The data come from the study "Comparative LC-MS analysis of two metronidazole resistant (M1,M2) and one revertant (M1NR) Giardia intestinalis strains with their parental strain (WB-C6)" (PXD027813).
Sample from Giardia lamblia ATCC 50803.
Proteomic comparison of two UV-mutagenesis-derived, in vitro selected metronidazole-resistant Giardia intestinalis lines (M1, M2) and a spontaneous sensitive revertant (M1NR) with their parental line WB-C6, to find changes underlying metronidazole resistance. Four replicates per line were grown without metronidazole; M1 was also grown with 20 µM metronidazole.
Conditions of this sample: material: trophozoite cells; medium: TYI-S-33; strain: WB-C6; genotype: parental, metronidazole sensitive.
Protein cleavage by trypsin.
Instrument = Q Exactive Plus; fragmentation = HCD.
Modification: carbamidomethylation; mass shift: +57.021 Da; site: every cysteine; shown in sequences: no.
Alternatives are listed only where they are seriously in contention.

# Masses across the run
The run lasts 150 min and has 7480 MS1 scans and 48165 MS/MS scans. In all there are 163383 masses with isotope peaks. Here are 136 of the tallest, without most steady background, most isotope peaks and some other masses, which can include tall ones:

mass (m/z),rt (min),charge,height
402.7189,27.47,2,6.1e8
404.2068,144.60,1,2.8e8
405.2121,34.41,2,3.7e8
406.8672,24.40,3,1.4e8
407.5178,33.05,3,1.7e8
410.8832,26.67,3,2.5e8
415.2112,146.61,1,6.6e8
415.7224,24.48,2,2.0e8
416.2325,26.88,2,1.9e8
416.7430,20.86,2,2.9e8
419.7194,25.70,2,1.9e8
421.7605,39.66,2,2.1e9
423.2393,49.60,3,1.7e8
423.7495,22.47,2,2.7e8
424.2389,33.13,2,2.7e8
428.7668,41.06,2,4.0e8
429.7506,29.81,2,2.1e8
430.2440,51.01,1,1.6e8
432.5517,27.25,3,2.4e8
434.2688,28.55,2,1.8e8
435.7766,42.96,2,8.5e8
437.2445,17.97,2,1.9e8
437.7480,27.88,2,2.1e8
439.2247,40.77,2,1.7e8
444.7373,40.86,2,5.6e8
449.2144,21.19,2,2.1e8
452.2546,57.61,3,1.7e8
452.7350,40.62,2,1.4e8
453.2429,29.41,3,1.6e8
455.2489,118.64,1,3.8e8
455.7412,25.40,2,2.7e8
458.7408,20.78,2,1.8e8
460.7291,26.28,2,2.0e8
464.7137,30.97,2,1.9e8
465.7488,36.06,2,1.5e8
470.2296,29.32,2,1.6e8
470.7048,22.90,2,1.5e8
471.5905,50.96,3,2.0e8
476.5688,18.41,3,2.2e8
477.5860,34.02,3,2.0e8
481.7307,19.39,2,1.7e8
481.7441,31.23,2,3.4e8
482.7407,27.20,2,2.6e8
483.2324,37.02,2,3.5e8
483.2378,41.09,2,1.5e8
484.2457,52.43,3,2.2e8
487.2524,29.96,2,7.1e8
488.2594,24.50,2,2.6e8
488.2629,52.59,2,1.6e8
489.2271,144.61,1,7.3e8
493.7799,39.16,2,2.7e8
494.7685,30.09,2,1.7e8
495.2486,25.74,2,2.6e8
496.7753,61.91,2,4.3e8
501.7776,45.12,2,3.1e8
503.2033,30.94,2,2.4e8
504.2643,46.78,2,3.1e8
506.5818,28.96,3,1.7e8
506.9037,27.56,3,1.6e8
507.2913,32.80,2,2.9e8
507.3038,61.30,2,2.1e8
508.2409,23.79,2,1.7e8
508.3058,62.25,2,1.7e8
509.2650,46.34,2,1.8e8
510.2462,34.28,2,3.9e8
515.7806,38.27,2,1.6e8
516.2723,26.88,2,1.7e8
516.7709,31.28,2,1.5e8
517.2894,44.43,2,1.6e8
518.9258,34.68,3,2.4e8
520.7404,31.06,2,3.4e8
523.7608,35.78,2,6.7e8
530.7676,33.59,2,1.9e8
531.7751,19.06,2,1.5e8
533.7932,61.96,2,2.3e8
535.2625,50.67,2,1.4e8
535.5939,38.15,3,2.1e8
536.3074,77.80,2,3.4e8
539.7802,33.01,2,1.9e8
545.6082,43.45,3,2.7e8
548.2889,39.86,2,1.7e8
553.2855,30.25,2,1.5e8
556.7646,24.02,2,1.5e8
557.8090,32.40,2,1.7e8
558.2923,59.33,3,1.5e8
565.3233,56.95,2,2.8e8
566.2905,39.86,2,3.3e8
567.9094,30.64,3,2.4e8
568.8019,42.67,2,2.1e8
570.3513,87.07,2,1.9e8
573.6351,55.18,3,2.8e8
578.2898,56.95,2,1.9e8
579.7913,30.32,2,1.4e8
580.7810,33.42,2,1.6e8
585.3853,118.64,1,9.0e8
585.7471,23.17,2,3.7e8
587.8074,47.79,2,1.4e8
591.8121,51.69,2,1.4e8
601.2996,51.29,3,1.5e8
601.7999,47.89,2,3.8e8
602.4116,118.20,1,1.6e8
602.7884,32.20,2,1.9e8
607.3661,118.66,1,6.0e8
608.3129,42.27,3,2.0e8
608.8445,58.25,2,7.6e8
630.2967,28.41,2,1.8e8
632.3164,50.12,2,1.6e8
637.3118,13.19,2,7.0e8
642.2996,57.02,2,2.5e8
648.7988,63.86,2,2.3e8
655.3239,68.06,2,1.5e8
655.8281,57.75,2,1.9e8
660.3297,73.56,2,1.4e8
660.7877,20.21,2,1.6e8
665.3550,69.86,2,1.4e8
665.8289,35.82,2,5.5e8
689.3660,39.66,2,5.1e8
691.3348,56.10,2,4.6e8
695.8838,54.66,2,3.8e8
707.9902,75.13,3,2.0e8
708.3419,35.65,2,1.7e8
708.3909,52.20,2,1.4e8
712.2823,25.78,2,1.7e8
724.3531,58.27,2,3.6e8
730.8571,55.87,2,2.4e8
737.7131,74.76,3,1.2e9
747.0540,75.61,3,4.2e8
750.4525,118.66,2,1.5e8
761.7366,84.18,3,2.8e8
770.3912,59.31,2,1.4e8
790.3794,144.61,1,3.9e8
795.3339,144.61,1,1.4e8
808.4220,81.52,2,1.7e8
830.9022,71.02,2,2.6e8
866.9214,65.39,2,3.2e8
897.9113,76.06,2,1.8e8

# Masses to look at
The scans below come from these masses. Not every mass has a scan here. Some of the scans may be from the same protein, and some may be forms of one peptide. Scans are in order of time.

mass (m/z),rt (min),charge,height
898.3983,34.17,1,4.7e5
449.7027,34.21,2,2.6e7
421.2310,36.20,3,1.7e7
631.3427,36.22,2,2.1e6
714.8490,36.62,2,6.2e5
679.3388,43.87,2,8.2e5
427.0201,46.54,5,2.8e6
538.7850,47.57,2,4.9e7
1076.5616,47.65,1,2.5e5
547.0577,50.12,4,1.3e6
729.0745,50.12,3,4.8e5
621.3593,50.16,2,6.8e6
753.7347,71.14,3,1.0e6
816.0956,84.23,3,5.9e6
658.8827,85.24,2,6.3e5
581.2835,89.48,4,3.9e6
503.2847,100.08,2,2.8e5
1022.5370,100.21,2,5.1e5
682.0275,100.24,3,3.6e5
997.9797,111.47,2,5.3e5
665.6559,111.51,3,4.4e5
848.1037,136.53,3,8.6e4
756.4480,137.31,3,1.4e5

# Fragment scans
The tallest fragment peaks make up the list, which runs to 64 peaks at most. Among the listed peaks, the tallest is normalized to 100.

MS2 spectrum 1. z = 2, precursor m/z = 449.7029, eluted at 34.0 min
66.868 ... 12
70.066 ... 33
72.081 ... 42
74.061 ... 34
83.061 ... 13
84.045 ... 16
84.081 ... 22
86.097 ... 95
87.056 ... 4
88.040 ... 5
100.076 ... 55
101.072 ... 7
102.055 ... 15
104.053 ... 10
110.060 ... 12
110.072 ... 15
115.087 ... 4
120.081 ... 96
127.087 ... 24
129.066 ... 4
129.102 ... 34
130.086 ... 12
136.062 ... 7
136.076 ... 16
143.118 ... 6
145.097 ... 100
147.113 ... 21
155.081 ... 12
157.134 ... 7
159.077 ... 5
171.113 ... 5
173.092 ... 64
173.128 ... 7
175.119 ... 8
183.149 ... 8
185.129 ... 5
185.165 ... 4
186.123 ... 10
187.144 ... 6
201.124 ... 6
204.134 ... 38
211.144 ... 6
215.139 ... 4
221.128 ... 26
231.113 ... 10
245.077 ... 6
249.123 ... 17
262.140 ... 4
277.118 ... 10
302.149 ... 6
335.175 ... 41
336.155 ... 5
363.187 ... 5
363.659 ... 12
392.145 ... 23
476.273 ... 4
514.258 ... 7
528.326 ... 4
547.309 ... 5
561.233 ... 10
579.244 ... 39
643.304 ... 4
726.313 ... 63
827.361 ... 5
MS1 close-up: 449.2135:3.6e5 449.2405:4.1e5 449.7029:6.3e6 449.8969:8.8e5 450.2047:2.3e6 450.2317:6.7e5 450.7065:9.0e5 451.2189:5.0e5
What each peak is:
74.06  imm. T
84.05  imm. E-H2O
84.08  imm. K-NH3
88.04  imm. D
102.06  imm. E
104.05  imm. M
120.08  imm. F
129.10  y1-H2O
130.09  y1-NH3
145.10  a2
147.11  y1
155.08  b2-H2O
173.09  b2
186.12  y2-H2O
204.13  y2
221.13  internal-TF-CO
231.11  internal-TF-H2O
245.08  internal-ED
249.12  internal-TF
277.12  internal-FE
302.15  b3-H2O
335.18  y3
363.66  y6++
392.15  internal-FED
561.23  y5-H2O
579.24  y5
726.31  y6
827.36  y7
Best candidate: ATFEDMGK
ID confidence: secure, 99%
Source protein: Ribosomal protein L14 (GL50803_0014091, A8B4F8)
Likely also present: RLEDESAALTDK (3+, m/z 449.90): y2 262.14, y3 363.19, y4 476.27, b4 514.26, y5 547.31, b5 643.30

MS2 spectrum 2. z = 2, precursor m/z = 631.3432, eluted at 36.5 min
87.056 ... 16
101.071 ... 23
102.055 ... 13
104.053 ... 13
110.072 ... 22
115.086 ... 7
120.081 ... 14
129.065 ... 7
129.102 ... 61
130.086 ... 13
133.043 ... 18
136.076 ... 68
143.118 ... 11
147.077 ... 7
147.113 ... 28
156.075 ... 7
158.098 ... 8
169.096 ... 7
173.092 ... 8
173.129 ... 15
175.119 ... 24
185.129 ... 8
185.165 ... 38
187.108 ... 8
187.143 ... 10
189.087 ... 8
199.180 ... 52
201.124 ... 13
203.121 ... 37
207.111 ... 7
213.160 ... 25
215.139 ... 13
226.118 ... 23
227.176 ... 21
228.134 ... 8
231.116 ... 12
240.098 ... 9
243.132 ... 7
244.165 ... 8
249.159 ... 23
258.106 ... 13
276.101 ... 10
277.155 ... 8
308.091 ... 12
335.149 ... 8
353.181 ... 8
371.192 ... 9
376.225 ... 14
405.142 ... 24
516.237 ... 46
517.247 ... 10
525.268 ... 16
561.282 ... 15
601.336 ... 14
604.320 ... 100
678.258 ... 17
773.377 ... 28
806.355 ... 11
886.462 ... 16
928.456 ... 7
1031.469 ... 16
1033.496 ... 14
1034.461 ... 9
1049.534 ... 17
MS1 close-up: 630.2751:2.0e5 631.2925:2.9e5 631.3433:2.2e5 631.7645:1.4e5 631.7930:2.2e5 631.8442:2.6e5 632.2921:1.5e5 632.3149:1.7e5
What each peak is:
129.10  y1-H2O
130.09  y1-NH3
136.08  imm. Y
147.11  y1
185.17  a2
187.11  y2-NH3
213.16  b2
376.23  b3
525.27  y10++
601.34  y6
773.38  y8
886.46  y9
1049.53  y10
Best candidate: LVYLGDGPDKGK
ID confidence: probable, 90%
Source protein: Ribosomal protein L14 (GL50803_0014091, A8B4F8)

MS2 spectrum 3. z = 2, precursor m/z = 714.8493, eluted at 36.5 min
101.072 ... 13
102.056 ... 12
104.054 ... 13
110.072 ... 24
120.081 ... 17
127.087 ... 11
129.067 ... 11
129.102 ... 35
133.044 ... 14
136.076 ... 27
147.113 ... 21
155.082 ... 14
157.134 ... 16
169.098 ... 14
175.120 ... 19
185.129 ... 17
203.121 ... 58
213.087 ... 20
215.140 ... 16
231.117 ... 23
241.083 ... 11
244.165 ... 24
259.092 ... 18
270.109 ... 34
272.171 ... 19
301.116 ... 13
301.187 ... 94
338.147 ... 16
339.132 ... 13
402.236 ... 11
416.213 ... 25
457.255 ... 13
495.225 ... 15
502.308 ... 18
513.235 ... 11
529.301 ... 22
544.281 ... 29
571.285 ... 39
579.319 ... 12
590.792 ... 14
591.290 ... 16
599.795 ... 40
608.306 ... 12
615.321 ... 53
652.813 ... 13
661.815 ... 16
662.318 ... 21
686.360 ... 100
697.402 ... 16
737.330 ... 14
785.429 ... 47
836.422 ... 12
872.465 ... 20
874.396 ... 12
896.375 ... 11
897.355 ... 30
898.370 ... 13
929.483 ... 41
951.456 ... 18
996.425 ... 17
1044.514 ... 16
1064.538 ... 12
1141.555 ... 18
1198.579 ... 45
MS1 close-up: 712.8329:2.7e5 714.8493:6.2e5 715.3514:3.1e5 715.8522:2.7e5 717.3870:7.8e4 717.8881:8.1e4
What each peak is:
101.07  imm. Q
104.05  imm. M
127.09  internal-GP-CO
155.08  internal-GP
175.12  y1
203.12  a2
213.09  internal-PD
231.12  b2
270.11  internal-GPD
272.17  y2
457.26  y4
544.28  y5
571.29  y12++
590.79  y13-H2O++
591.29  y13-NH3++
599.80  y13++
615.32  y6
686.36  y7
785.43  y8
872.47  y9
929.48  y10
1044.51  y11
1141.56  y12
1198.58  y13
Best candidate: MVGPDGSVAASGQPR
ID confidence: secure, 99%
Source protein: Chaperone protein DnaJ subfamily B (GL50803_0017483, A8BFG8)

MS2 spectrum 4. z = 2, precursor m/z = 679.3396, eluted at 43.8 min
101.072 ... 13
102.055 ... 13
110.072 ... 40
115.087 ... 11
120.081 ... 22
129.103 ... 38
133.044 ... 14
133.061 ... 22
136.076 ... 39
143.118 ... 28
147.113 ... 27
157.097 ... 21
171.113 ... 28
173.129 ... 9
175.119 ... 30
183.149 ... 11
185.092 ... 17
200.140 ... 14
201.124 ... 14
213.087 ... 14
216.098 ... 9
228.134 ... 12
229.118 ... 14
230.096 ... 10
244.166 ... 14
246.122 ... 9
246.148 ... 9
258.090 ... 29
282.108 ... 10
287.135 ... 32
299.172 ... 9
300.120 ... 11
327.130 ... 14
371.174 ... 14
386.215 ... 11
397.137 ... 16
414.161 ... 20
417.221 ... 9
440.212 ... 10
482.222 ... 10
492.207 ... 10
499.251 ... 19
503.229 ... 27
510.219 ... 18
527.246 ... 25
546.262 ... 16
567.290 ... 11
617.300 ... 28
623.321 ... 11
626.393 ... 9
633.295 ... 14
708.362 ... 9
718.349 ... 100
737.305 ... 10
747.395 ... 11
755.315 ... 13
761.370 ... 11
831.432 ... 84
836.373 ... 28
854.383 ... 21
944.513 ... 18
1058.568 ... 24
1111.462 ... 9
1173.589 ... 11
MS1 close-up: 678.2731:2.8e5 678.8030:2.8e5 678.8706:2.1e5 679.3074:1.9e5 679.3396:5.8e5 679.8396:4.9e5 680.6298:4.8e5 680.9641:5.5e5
What each peak is:
101.07  imm. Q
102.06  imm. E
157.10  a2
175.12  y1
185.09  b2
282.11  b3-H2O
300.12  b3
327.13  internal-PDN
397.14  b4-NH3
414.16  b4
417.22  y3
440.21  internal-PDNL
499.25  a5
510.22  b5-NH3
527.25  b5
546.26  y4
617.30  y5
718.35  y6
831.43  y7
944.51  y8
1058.57  y9
1173.59  y10
Best candidate: SPDNLITAEQNR
ID confidence: secure, 99%
Source protein: Translational activator GCN1 (GL50803_0093275, A8BGY3)

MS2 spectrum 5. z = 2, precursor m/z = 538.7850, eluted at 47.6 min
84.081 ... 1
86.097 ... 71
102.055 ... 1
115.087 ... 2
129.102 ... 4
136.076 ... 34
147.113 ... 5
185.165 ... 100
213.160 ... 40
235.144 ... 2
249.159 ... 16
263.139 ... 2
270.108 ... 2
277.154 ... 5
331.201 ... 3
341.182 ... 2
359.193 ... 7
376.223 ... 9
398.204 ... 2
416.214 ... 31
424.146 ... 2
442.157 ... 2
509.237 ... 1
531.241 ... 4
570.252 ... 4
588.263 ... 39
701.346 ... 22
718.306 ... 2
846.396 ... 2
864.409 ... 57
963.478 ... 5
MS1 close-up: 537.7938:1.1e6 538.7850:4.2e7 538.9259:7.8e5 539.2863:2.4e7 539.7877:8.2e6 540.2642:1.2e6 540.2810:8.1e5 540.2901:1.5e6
Relative to scan 2, this peptide measures about 185.12 Da lighter. Recurring here: scan 2's b2, b3 and y1. Moved by the same mass: that scan's y6 to 416.21 (y4 here), y8 to 588.26 (y6 here), y9 to 701.35 (y7 here), y10 to 864.41 (y8 here).
What each peak is:
84.08  imm. K-NH3
86.10  imm. L/I
129.10  y1-H2O
136.08  imm. Y
147.11  y1
185.17  a2
213.16  b2
235.14  internal-VY-CO
249.16  internal-YL-CO
263.14  internal-VY
270.11  internal-DGP
277.15  internal-YL
341.18  y3-H2O
359.19  y3
376.22  b3
398.20  y4-H2O
416.21  y4
531.24  y5
570.25  y6-H2O
588.26  y6
701.35  y7
846.40  y8-H2O
864.41  y8
963.48  y9
Best candidate: LVYLGDGPDK
ID confidence: secure, 99%
Source protein: Ribosomal protein L14 (GL50803_0014091, A8B4F8)

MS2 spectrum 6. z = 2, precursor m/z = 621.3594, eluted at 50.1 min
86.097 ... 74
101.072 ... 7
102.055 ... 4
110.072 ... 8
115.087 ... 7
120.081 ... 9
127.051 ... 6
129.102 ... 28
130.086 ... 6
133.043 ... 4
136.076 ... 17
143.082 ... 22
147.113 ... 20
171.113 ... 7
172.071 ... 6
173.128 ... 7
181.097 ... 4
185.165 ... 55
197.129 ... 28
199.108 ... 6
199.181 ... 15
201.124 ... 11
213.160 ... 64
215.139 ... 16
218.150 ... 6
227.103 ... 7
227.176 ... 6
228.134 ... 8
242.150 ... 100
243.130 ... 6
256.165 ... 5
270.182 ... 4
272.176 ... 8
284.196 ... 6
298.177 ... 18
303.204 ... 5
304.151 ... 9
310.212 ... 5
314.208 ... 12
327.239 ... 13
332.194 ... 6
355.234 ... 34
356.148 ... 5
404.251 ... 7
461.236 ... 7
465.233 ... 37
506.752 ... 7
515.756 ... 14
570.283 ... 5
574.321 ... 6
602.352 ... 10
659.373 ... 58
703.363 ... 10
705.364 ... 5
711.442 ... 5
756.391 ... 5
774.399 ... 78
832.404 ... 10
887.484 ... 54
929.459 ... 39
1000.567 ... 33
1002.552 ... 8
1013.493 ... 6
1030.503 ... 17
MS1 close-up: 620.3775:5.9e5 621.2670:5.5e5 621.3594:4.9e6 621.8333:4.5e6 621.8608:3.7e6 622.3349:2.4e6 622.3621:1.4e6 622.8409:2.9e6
What each peak is:
86.10  imm. L/I
115.09  a2
129.10  y1-H2O
130.09  y1-NH3
143.08  b2
147.11  y1
171.11  internal-AV
181.10  internal-PT-H2O
185.17  internal-VL-CO
199.11  internal-PT
199.18  internal-LI-CO
213.16  internal-VL
227.18  internal-LI
242.15  b3
284.20  internal-AVL
303.20  y3
327.24  a4
355.23  b4
404.25  y4
602.35  y6
659.37  y7
756.39  y8-H2O
774.40  y8
887.48  y9
1000.57  y10
Best candidate: AAVLIDGPTTGVK
ID confidence: secure, 99%
Source protein: Ribosomal protein L14 (GL50803_0014091, A8B4F8)

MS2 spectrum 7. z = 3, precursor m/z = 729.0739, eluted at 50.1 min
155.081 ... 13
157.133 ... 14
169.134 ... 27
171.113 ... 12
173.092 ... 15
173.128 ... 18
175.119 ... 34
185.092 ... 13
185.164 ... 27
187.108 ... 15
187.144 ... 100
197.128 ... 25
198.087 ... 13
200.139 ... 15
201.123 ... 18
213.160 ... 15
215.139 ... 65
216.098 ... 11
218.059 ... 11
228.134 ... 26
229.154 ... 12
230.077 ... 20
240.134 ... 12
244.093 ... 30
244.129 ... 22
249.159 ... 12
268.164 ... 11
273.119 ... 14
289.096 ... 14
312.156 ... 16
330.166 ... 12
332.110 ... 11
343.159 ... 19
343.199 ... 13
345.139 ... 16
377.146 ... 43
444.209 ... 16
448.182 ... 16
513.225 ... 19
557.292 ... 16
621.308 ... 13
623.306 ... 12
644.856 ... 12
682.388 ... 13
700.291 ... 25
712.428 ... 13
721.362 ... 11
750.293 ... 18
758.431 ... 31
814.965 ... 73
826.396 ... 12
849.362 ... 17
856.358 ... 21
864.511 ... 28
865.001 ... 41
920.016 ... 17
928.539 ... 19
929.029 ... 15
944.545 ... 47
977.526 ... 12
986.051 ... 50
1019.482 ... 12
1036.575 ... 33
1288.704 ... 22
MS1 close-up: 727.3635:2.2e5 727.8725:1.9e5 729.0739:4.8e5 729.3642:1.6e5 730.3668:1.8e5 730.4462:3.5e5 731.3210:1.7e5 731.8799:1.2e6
What each peak is:
173.13  internal-IS-CO
185.16  internal-VI-CO
187.14  a2
197.13  b2-H2O
200.14  internal-QV-CO
201.12  internal-IS
213.16  internal-VI
215.14  b2
216.10  internal-DQ-CO
228.13  internal-QV
244.09  internal-DQ
312.16  b3-H2O
330.17  b3
343.16  internal-DQV
345.14  internal-TDQ
444.21  internal-TDQV
557.29  b5
644.86  y11++
758.43  y13++
814.97  y14++
864.51  y15++
920.02  y16-NH3++
928.54  y16++
944.55  y8
977.53  y17-NH3++
986.05  y17++
1036.58  y18++
1288.70  y11
Best candidate: LTDQVINISEKPTTEQLKK
ID confidence: probable, 90%
Source protein: Ribosomal protein L14 (GL50803_0014091, A8B4F8)

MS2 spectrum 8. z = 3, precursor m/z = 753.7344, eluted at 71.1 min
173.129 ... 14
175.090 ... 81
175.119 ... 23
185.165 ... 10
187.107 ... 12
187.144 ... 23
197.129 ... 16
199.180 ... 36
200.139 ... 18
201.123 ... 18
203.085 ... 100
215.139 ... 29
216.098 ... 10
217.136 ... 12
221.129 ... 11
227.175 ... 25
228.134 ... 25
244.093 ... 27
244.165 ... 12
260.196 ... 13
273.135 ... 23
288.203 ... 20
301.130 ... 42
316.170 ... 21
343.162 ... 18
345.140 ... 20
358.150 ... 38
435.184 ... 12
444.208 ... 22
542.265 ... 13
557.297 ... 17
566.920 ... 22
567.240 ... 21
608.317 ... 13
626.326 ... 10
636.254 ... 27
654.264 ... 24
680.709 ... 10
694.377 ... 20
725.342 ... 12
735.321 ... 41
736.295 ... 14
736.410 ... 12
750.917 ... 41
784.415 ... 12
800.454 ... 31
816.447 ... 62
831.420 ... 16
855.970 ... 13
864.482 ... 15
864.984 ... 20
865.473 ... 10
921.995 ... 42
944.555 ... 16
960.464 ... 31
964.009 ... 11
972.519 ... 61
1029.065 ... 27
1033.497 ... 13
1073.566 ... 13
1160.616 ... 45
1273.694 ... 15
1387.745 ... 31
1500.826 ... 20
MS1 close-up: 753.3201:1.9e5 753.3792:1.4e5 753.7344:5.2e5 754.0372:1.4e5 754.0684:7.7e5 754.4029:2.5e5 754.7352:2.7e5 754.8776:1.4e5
What each peak is:
173.13  internal-IS-CO
175.09  a2
187.14  internal-LT-CO
197.13  internal-LT-H2O
200.14  internal-QV-CO
201.12  internal-IS
203.09  b2
215.14  internal-LT
216.10  internal-DQ-CO
228.13  internal-QV
244.09  internal-DQ
260.20  y2
316.17  b3
343.16  internal-DQV
345.14  internal-TDQ
444.21  internal-TDQV
694.38  y12++
750.92  y13++
800.45  y14++
816.45  y7
855.97  y15-NH3++
864.48  y15++
864.98  y15++ 13C
922.00  y16++
964.01  y17-NH3++
972.52  y17++
1029.07  y18++
1160.62  y10
1273.69  y11
1387.75  y12
1500.83  y13
Best candidate: AMLTDQVINISEKPTTEQLK
ID confidence: secure, 99%
Source protein: Ribosomal protein L14 (GL50803_0014091, A8B4F8)

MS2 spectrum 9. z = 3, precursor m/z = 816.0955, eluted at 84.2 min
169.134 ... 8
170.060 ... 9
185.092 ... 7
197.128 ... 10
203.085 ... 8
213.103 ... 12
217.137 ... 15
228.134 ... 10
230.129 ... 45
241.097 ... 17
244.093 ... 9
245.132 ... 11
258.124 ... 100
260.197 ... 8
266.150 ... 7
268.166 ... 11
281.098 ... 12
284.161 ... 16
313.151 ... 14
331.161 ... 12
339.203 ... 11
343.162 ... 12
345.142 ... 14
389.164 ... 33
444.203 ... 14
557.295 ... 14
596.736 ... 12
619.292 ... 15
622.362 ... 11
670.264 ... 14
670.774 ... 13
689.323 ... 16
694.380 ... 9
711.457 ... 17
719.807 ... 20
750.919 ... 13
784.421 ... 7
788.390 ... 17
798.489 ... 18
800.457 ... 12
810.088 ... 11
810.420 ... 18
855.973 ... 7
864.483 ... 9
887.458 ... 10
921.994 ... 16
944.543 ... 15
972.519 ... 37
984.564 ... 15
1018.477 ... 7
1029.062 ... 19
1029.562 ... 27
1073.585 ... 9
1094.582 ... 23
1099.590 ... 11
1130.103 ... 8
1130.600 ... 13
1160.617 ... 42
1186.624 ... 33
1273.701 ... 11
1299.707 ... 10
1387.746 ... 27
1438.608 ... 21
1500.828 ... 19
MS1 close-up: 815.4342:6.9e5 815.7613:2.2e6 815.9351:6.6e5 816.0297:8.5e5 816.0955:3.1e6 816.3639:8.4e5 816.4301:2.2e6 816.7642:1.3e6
What each peak is:
203.09  internal-AM
217.14  internal-ML-CO
228.13  internal-QV
230.13  a2
244.09  internal-DQ
245.13  internal-ML
258.12  b2
260.20  y2
343.16  internal-DQV
345.14  internal-TDQ
389.16  b3
694.38  y12++
750.92  y13++
800.46  y14++
810.09  parent-NH3+++
810.42  parent-NH3+++ 13C
855.97  y15-NH3++
864.48  y15++
921.99  y16++
944.54  y8
972.52  y17++
1029.06  y18++
1029.56  y18++ 13C
1073.59  y9
1094.58  y19++
1130.10  y20++
1130.60  y20++ 13C
1160.62  y10
1273.70  y11
1387.75  y12
1500.83  y13
Best candidate: WAMLTDQVINISEKPTTEQLK as its M+1 isotope
ID confidence: secure, 99%
Source protein: Ribosomal protein L14 (GL50803_0014091, A8B4F8)

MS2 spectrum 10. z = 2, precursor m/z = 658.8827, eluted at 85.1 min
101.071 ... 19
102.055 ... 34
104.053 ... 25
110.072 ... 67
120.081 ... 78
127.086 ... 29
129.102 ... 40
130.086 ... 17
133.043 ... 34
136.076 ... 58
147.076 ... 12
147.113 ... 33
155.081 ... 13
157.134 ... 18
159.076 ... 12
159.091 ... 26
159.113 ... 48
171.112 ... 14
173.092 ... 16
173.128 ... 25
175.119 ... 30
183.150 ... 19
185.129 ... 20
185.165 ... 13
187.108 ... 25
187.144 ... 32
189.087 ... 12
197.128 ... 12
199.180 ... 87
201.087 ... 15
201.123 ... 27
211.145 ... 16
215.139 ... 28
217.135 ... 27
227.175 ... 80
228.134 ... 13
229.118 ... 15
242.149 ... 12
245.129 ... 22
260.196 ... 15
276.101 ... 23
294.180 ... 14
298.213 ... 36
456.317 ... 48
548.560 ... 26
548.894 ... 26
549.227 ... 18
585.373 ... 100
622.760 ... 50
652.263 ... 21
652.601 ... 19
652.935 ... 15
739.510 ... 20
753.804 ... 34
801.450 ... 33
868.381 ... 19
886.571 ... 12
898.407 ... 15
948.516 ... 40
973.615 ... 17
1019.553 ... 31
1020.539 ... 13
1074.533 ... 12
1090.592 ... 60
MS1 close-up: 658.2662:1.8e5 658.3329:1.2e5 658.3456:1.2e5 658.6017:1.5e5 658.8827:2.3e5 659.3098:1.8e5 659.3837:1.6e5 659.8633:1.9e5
What each peak is:
120.08  imm. F
175.12  y1
199.18  a2
227.18  b2
298.21  b3
585.37  y5
801.45  y7
948.52  y8
1019.55  y9
1090.59  y10
Best candidate: ILAAFTDPSLLR
ID confidence: secure, 99%
Source protein: Translational activator GCN1 (GL50803_0093275, A8BGY3)

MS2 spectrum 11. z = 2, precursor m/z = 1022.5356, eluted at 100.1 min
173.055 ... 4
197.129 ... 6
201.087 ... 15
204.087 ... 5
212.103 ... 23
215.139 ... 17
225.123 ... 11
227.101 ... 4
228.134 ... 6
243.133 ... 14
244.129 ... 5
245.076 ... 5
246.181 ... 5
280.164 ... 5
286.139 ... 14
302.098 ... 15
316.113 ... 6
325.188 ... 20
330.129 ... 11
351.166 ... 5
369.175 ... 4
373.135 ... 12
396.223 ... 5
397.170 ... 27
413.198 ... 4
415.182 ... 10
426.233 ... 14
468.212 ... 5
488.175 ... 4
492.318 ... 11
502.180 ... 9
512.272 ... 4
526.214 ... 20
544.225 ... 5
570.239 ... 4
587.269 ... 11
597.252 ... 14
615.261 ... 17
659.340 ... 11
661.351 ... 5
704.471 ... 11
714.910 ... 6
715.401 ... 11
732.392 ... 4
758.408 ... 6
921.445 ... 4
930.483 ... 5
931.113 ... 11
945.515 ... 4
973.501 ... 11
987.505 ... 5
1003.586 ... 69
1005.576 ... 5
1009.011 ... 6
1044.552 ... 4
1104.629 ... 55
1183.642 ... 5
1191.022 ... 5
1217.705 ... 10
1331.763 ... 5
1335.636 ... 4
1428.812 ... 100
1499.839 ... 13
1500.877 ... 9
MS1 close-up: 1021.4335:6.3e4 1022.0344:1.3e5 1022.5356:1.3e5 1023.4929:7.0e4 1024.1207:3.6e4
What each peak is:
173.06  internal-GD
201.09  internal-EA
212.10  internal-PN
215.14  a2
225.12  b2-H2O
228.13  internal-NI
243.13  b2
245.08  internal-DE
246.18  y2
286.14  internal-LGD
302.10  internal-GDE
316.11  internal-DEA
325.19  internal-PNI
373.14  internal-GDEA
396.22  internal-APNI
397.17  b4-H2O
415.18  b4
426.23  internal-PNIT
492.32  y4
512.27  internal-PSDLV
526.21  b5-H2O
544.23  b5
587.27  a6
597.25  b6-H2O
615.26  b6
659.34  internal-PSDLVF
704.47  y6
714.91  y13++
1003.59  y9
1104.63  y10
1217.71  y11
1331.76  y12
1428.81  y13
1499.84  y14
Best candidate: ELGDEAPNITPSDLVFVVK as its M+1 isotope
ID confidence: secure, 99%
Source protein: Chaperone protein DnaJ subfamily B (GL50803_0017483, A8BFG8)

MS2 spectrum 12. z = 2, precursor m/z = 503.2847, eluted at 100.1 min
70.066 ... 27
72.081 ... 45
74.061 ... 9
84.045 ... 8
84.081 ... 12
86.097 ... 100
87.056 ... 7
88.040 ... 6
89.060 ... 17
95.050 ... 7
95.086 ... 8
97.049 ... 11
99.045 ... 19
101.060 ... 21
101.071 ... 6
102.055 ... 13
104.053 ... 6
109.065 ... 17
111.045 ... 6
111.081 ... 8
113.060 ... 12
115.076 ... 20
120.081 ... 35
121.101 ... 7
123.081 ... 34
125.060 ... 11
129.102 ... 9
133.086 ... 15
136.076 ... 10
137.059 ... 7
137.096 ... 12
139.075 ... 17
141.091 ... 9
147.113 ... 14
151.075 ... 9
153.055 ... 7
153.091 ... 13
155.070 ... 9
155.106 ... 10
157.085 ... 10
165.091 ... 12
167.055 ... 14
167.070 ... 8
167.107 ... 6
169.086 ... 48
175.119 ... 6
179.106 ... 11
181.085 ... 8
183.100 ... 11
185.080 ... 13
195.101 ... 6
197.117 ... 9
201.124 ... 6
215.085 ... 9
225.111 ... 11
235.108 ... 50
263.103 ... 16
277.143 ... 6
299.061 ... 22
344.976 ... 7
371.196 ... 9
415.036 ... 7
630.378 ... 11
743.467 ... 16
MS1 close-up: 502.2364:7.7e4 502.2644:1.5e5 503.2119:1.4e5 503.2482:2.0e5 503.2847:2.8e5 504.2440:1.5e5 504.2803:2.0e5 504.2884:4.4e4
What each peak is:
84.05  imm. E-H2O
84.08  imm. K-NH3
86.10  imm. L/I
88.04  a1
101.07  imm. Q
102.06  imm. E
120.08  imm. F
129.10  y1-H2O
147.11  y1
235.11  a2
263.10  b2
630.38  y5
743.47  y6
Best candidate: DFLEQLLK
ID confidence: outside chance, 35%
Source protein: Translational activator GCN1 (GL50803_0093275, A8BGY3), if the peptide is right

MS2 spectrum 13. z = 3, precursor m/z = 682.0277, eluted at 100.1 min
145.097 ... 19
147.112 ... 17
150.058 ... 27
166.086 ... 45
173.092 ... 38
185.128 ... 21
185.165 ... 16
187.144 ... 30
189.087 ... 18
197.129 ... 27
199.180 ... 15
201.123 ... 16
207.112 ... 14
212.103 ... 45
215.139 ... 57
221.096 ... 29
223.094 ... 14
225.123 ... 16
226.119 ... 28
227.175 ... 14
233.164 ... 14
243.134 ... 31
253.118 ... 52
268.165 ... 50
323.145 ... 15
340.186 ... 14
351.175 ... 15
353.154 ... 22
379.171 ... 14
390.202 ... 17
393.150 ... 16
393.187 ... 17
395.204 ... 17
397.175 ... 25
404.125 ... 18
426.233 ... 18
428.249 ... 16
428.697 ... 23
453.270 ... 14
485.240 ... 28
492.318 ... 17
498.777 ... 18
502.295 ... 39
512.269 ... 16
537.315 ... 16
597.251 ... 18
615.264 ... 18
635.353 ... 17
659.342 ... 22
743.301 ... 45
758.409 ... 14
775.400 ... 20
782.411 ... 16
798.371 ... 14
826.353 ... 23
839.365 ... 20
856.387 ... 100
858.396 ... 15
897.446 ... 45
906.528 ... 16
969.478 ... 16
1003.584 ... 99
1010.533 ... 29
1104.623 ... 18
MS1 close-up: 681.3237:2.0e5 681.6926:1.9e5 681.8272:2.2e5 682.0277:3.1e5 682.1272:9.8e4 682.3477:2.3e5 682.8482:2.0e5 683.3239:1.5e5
What each peak is:
147.11  y1
215.14  a2
225.12  b2-H2O
243.13  b2
397.18  b4-H2O
426.23  internal-PNIT
492.32  y4
502.30  y9++
512.27  internal-PSDLV
597.25  b6-H2O
615.26  b6
659.34  internal-PSDLVF
826.35  b8
906.53  y8
1003.58  y9
1104.62  y10
Best candidate: ELGDEAPNITPSDLVFVVK as its M+1 isotope
ID confidence: probable, 90%
Source protein: Chaperone protein DnaJ subfamily B (GL50803_0017483, A8BFG8)

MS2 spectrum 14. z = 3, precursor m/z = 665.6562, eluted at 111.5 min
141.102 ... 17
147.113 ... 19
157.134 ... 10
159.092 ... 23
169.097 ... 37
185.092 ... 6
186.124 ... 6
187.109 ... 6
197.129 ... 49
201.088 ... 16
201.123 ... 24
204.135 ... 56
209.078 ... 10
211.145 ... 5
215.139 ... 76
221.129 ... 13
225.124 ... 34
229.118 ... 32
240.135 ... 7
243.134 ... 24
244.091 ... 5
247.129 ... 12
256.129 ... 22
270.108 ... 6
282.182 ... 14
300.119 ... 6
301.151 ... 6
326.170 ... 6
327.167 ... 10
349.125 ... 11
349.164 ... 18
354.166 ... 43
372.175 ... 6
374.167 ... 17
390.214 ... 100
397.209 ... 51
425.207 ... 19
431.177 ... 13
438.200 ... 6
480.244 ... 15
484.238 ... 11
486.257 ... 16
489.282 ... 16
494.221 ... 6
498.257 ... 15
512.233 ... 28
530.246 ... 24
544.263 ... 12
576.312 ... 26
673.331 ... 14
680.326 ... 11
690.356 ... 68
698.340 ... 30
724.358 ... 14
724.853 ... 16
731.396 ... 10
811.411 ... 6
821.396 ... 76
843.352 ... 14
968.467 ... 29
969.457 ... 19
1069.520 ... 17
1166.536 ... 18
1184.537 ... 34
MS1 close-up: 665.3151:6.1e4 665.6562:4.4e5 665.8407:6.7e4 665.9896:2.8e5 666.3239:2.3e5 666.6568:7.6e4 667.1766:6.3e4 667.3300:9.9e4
What each peak is:
141.10  internal-PA-CO
147.11  y1
159.09  imm. W
169.10  internal-PA
185.09  internal-SP
186.12  y2-H2O
187.11  y2-NH3
201.09  internal-EA
201.12  internal-ID-CO
204.14  y2
215.14  a2
225.12  b2-H2O
229.12  internal-ID
243.13  b2
256.13  internal-ASP
282.18  internal-PAI
301.15  internal-NSV
327.17  internal-ASPA
354.17  b3-H2O
372.18  b3
390.21  y3
397.21  internal-PAID
425.21  b4-H2O
489.28  y4
498.26  internal-PAIDT
512.23  b5-H2O
530.25  b5
576.31  y5
673.33  y6-NH3
680.33  b7-H2O
690.36  y6
698.34  b7
724.36  y13-H2O++
724.85  y13-NH3++
811.41  b8
821.40  y7
968.47  y8
1069.52  y9
1166.54  y10-H2O
1184.54  y10
Best candidate: EIEASPAIDTFMNSVWGK
ID confidence: secure, 99%
Source protein: Ribosomal protein L14 (GL50803_0014091, A8B4F8)

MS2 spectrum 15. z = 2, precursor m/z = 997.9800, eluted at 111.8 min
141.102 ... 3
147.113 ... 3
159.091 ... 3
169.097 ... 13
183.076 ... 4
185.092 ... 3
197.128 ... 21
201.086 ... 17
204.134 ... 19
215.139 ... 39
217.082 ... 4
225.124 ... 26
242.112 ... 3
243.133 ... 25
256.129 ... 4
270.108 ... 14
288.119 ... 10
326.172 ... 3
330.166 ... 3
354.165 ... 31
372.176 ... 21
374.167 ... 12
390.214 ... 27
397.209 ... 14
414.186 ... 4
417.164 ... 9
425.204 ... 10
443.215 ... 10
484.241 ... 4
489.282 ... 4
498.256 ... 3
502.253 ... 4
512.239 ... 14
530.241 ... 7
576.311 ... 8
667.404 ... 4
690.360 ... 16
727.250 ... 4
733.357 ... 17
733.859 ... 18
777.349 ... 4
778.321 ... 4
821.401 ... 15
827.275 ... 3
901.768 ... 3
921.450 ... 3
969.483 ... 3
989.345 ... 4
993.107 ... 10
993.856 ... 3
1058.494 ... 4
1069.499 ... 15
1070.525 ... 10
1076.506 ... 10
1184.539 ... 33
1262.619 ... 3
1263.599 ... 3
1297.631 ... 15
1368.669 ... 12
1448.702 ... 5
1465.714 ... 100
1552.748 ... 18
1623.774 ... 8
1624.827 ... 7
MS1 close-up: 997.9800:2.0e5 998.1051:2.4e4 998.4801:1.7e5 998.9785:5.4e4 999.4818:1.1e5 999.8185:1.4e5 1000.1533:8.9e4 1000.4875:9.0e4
Same neutral mass as scan 14, at another charge and at about the same time. Recurring here: that scan's y2, y3, y4, y5, y6, y7, y9 and y10.
What each peak is:
141.10  internal-PA-CO
147.11  y1
159.09  imm. W
169.10  internal-PA
183.08  internal-EA-H2O
185.09  internal-SP
201.09  internal-EA
204.13  y2
215.14  a2
217.08  internal-DT
225.12  b2-H2O
243.13  b2
256.13  internal-ASP
270.11  internal-EAS-H2O
288.12  internal-EAS
330.17  internal-IDT
354.17  b3-H2O
372.18  b3
390.21  y3
397.21  internal-PAID
425.20  b4-H2O
443.22  b4
489.28  y4
498.26  internal-PAIDT
502.25  a5
512.24  b5-H2O
530.24  b5
576.31  y5
690.36  y6
733.36  y13++
733.86  y13++ 13C
821.40  y7
1069.50  y9
1184.54  y10
1297.63  y11
1368.67  y12
1448.70  y13-NH3
1465.71  y13
1552.75  y14
1623.77  y15
Best candidate: EIEASPAIDTFMNSVWGK
ID confidence: secure, 99%
Source protein: Ribosomal protein L14 (GL50803_0014091, A8B4F8)

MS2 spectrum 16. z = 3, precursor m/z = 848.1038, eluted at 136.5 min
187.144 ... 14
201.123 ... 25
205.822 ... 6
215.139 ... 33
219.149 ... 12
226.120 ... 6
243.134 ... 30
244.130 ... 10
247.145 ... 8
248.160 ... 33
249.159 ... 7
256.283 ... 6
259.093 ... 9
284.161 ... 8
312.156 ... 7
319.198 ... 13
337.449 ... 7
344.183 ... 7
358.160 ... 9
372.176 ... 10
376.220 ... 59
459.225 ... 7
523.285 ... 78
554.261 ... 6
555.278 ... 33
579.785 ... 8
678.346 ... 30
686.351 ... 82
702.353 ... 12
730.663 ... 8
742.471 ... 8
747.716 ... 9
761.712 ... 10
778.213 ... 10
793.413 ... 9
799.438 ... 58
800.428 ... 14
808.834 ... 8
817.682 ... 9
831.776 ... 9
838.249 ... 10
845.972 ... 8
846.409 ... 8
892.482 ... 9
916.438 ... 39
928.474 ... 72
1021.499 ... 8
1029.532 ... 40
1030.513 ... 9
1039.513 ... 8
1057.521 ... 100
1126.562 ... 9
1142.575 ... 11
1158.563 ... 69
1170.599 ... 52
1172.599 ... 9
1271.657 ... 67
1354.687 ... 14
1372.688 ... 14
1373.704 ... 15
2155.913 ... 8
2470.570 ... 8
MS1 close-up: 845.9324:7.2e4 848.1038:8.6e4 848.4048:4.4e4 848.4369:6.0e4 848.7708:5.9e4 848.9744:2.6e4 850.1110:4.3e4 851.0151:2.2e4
What each peak is:
187.14  internal-LT-CO
215.14  internal-LT
219.15  internal-VF-CO
226.12  b2-H2O
243.13  internal-LE
244.13  b2
247.15  internal-VF
248.16  y2
259.09  internal-EE
312.16  internal-PDV
319.20  y3
344.18  internal-ELT
358.16  internal-DLE
372.18  internal-LEE
376.22  y4
459.23  internal-PDVF
523.29  y5
555.28  b5
579.79  b10++
678.35  b12-NH3++
686.35  y6
702.35  b6
799.44  y7
916.44  b8
928.47  y8
1029.53  b9
1039.51  y9-H2O
1057.52  y9
1158.56  b10
1170.60  y10
1271.66  b11
1354.69  b12-H2O
1372.69  b12
Best candidate: KDPDVFVDLELTLEELYFGATK
ID confidence: secure, 99%
Source protein: Chaperone protein DnaJ subfamily B (GL50803_0017483, A8BFG8)

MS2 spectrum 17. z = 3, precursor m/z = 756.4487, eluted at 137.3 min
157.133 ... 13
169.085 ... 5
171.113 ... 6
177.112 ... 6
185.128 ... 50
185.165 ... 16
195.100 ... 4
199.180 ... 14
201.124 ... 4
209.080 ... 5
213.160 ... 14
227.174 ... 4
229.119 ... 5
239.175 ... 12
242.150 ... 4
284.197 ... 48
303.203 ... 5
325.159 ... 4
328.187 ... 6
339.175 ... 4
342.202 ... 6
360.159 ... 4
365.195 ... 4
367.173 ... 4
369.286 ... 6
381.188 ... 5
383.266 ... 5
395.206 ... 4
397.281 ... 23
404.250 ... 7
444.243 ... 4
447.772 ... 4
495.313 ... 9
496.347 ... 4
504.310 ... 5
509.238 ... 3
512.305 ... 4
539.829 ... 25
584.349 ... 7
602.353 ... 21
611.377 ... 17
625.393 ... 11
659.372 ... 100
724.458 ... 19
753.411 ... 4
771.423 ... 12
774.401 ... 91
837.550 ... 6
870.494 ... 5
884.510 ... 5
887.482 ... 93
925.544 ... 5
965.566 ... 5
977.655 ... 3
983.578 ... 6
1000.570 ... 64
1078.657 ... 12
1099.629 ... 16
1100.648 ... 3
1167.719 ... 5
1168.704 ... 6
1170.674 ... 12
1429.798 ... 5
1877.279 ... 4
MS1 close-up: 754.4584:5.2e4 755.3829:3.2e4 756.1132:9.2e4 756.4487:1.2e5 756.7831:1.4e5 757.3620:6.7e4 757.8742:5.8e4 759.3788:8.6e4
What each peak is:
157.13  a2
171.11  internal-AV
185.13  b2
185.17  internal-VI-CO
199.18  internal-IL-CO
201.12  internal-LS
213.16  internal-VI
227.17  internal-IL
229.12  internal-DI
242.15  internal-AAV
284.20  b3
303.20  y3
328.19  internal-IVD
342.20  internal-DIL
369.29  a4
383.27  internal-AVIV
397.28  b4
404.25  y4
444.24  y9++
496.35  b5
584.35  y6-H2O
602.35  y6
611.38  b6
659.37  y7
724.46  b7
774.40  y8
837.55  b8
887.48  y9
1000.57  y10
1078.66  b11-H2O
1099.63  y11
1170.67  y12
1429.80  y15
Best candidate: LAVIVDILSTAAVLIDGPTTGVK as its M+1 isotope
ID confidence: secure, 99%
Source protein: Ribosomal protein L14 (GL50803_0014091, A8B4F8)

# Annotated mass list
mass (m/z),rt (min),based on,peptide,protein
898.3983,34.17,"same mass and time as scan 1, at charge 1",ATFEDMGK,Ribosomal protein L14 (A8B4F8)
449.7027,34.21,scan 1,ATFEDMGK,Ribosomal protein L14 (A8B4F8)
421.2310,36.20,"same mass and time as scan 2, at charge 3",LVYLGDGPDKGK,Ribosomal protein L14 (A8B4F8)
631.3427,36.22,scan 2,LVYLGDGPDKGK,Ribosomal protein L14 (A8B4F8)
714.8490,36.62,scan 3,MVGPDGSVAASGQPR,Chaperone protein DnaJ subfamily B (A8BFG8)
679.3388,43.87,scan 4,SPDNLITAEQNR,Translational activator GCN1 (A8BGY3)
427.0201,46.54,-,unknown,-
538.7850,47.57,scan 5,LVYLGDGPDK,Ribosomal protein L14 (A8B4F8)
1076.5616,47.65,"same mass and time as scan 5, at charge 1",LVYLGDGPDK,Ribosomal protein L14 (A8B4F8)
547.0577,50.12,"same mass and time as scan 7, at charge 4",LTDQVINISEKPTTEQLKK,Ribosomal protein L14 (A8B4F8)
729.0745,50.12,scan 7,LTDQVINISEKPTTEQLKK,Ribosomal protein L14 (A8B4F8)
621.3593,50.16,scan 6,AAVLIDGPTTGVK,Ribosomal protein L14 (A8B4F8)
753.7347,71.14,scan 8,AMLTDQVINISEKPTTEQLK,Ribosomal protein L14 (A8B4F8)
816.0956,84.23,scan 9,WAMLTDQVINISEKPTTEQLK as its M+1 isotope,Ribosomal protein L14 (A8B4F8)
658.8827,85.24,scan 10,ILAAFTDPSLLR,Translational activator GCN1 (A8BGY3)
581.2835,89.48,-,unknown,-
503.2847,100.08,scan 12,DFLEQLLK (only a guess),"Translational activator GCN1 (A8BGY3), if the peptide is right"
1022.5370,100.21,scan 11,ELGDEAPNITPSDLVFVVK as its M+1 isotope,Chaperone protein DnaJ subfamily B (A8BFG8)
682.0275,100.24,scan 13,ELGDEAPNITPSDLVFVVK as its M+1 isotope,Chaperone protein DnaJ subfamily B (A8BFG8)
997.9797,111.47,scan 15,EIEASPAIDTFMNSVWGK,Ribosomal protein L14 (A8B4F8)
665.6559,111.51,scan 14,EIEASPAIDTFMNSVWGK,Ribosomal protein L14 (A8B4F8)
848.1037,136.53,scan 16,KDPDVFVDLELTLEELYFGATK,Chaperone protein DnaJ subfamily B (A8BFG8)
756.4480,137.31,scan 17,LAVIVDILSTAAVLIDGPTTGVK as its M+1 isotope,Ribosomal protein L14 (A8B4F8)

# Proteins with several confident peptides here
- Scans 1, 2, 5, 6, 7, 8, 9, 14, 15 and 17: 9 peptides of Ribosomal protein L14 (GL50803_0014091, A8B4F8). These scans cover residues 12-46, 54-93 and 104-111 of its 131 residues.
- Scans 3, 11, 13 and 16: 3 peptides of Chaperone protein DnaJ subfamily B (GL50803_0017483, A8BFG8). These scans cover residues 76-90, 149-170 and 210-228 of its 329 residues.
- Scans 4 and 10: 2 peptides of Translational activator GCN1 (GL50803_0093275, A8BGY3). These scans cover residues 1533-1544 and 2603-2614 of its 2832 residues. Scan 12 may belong here too.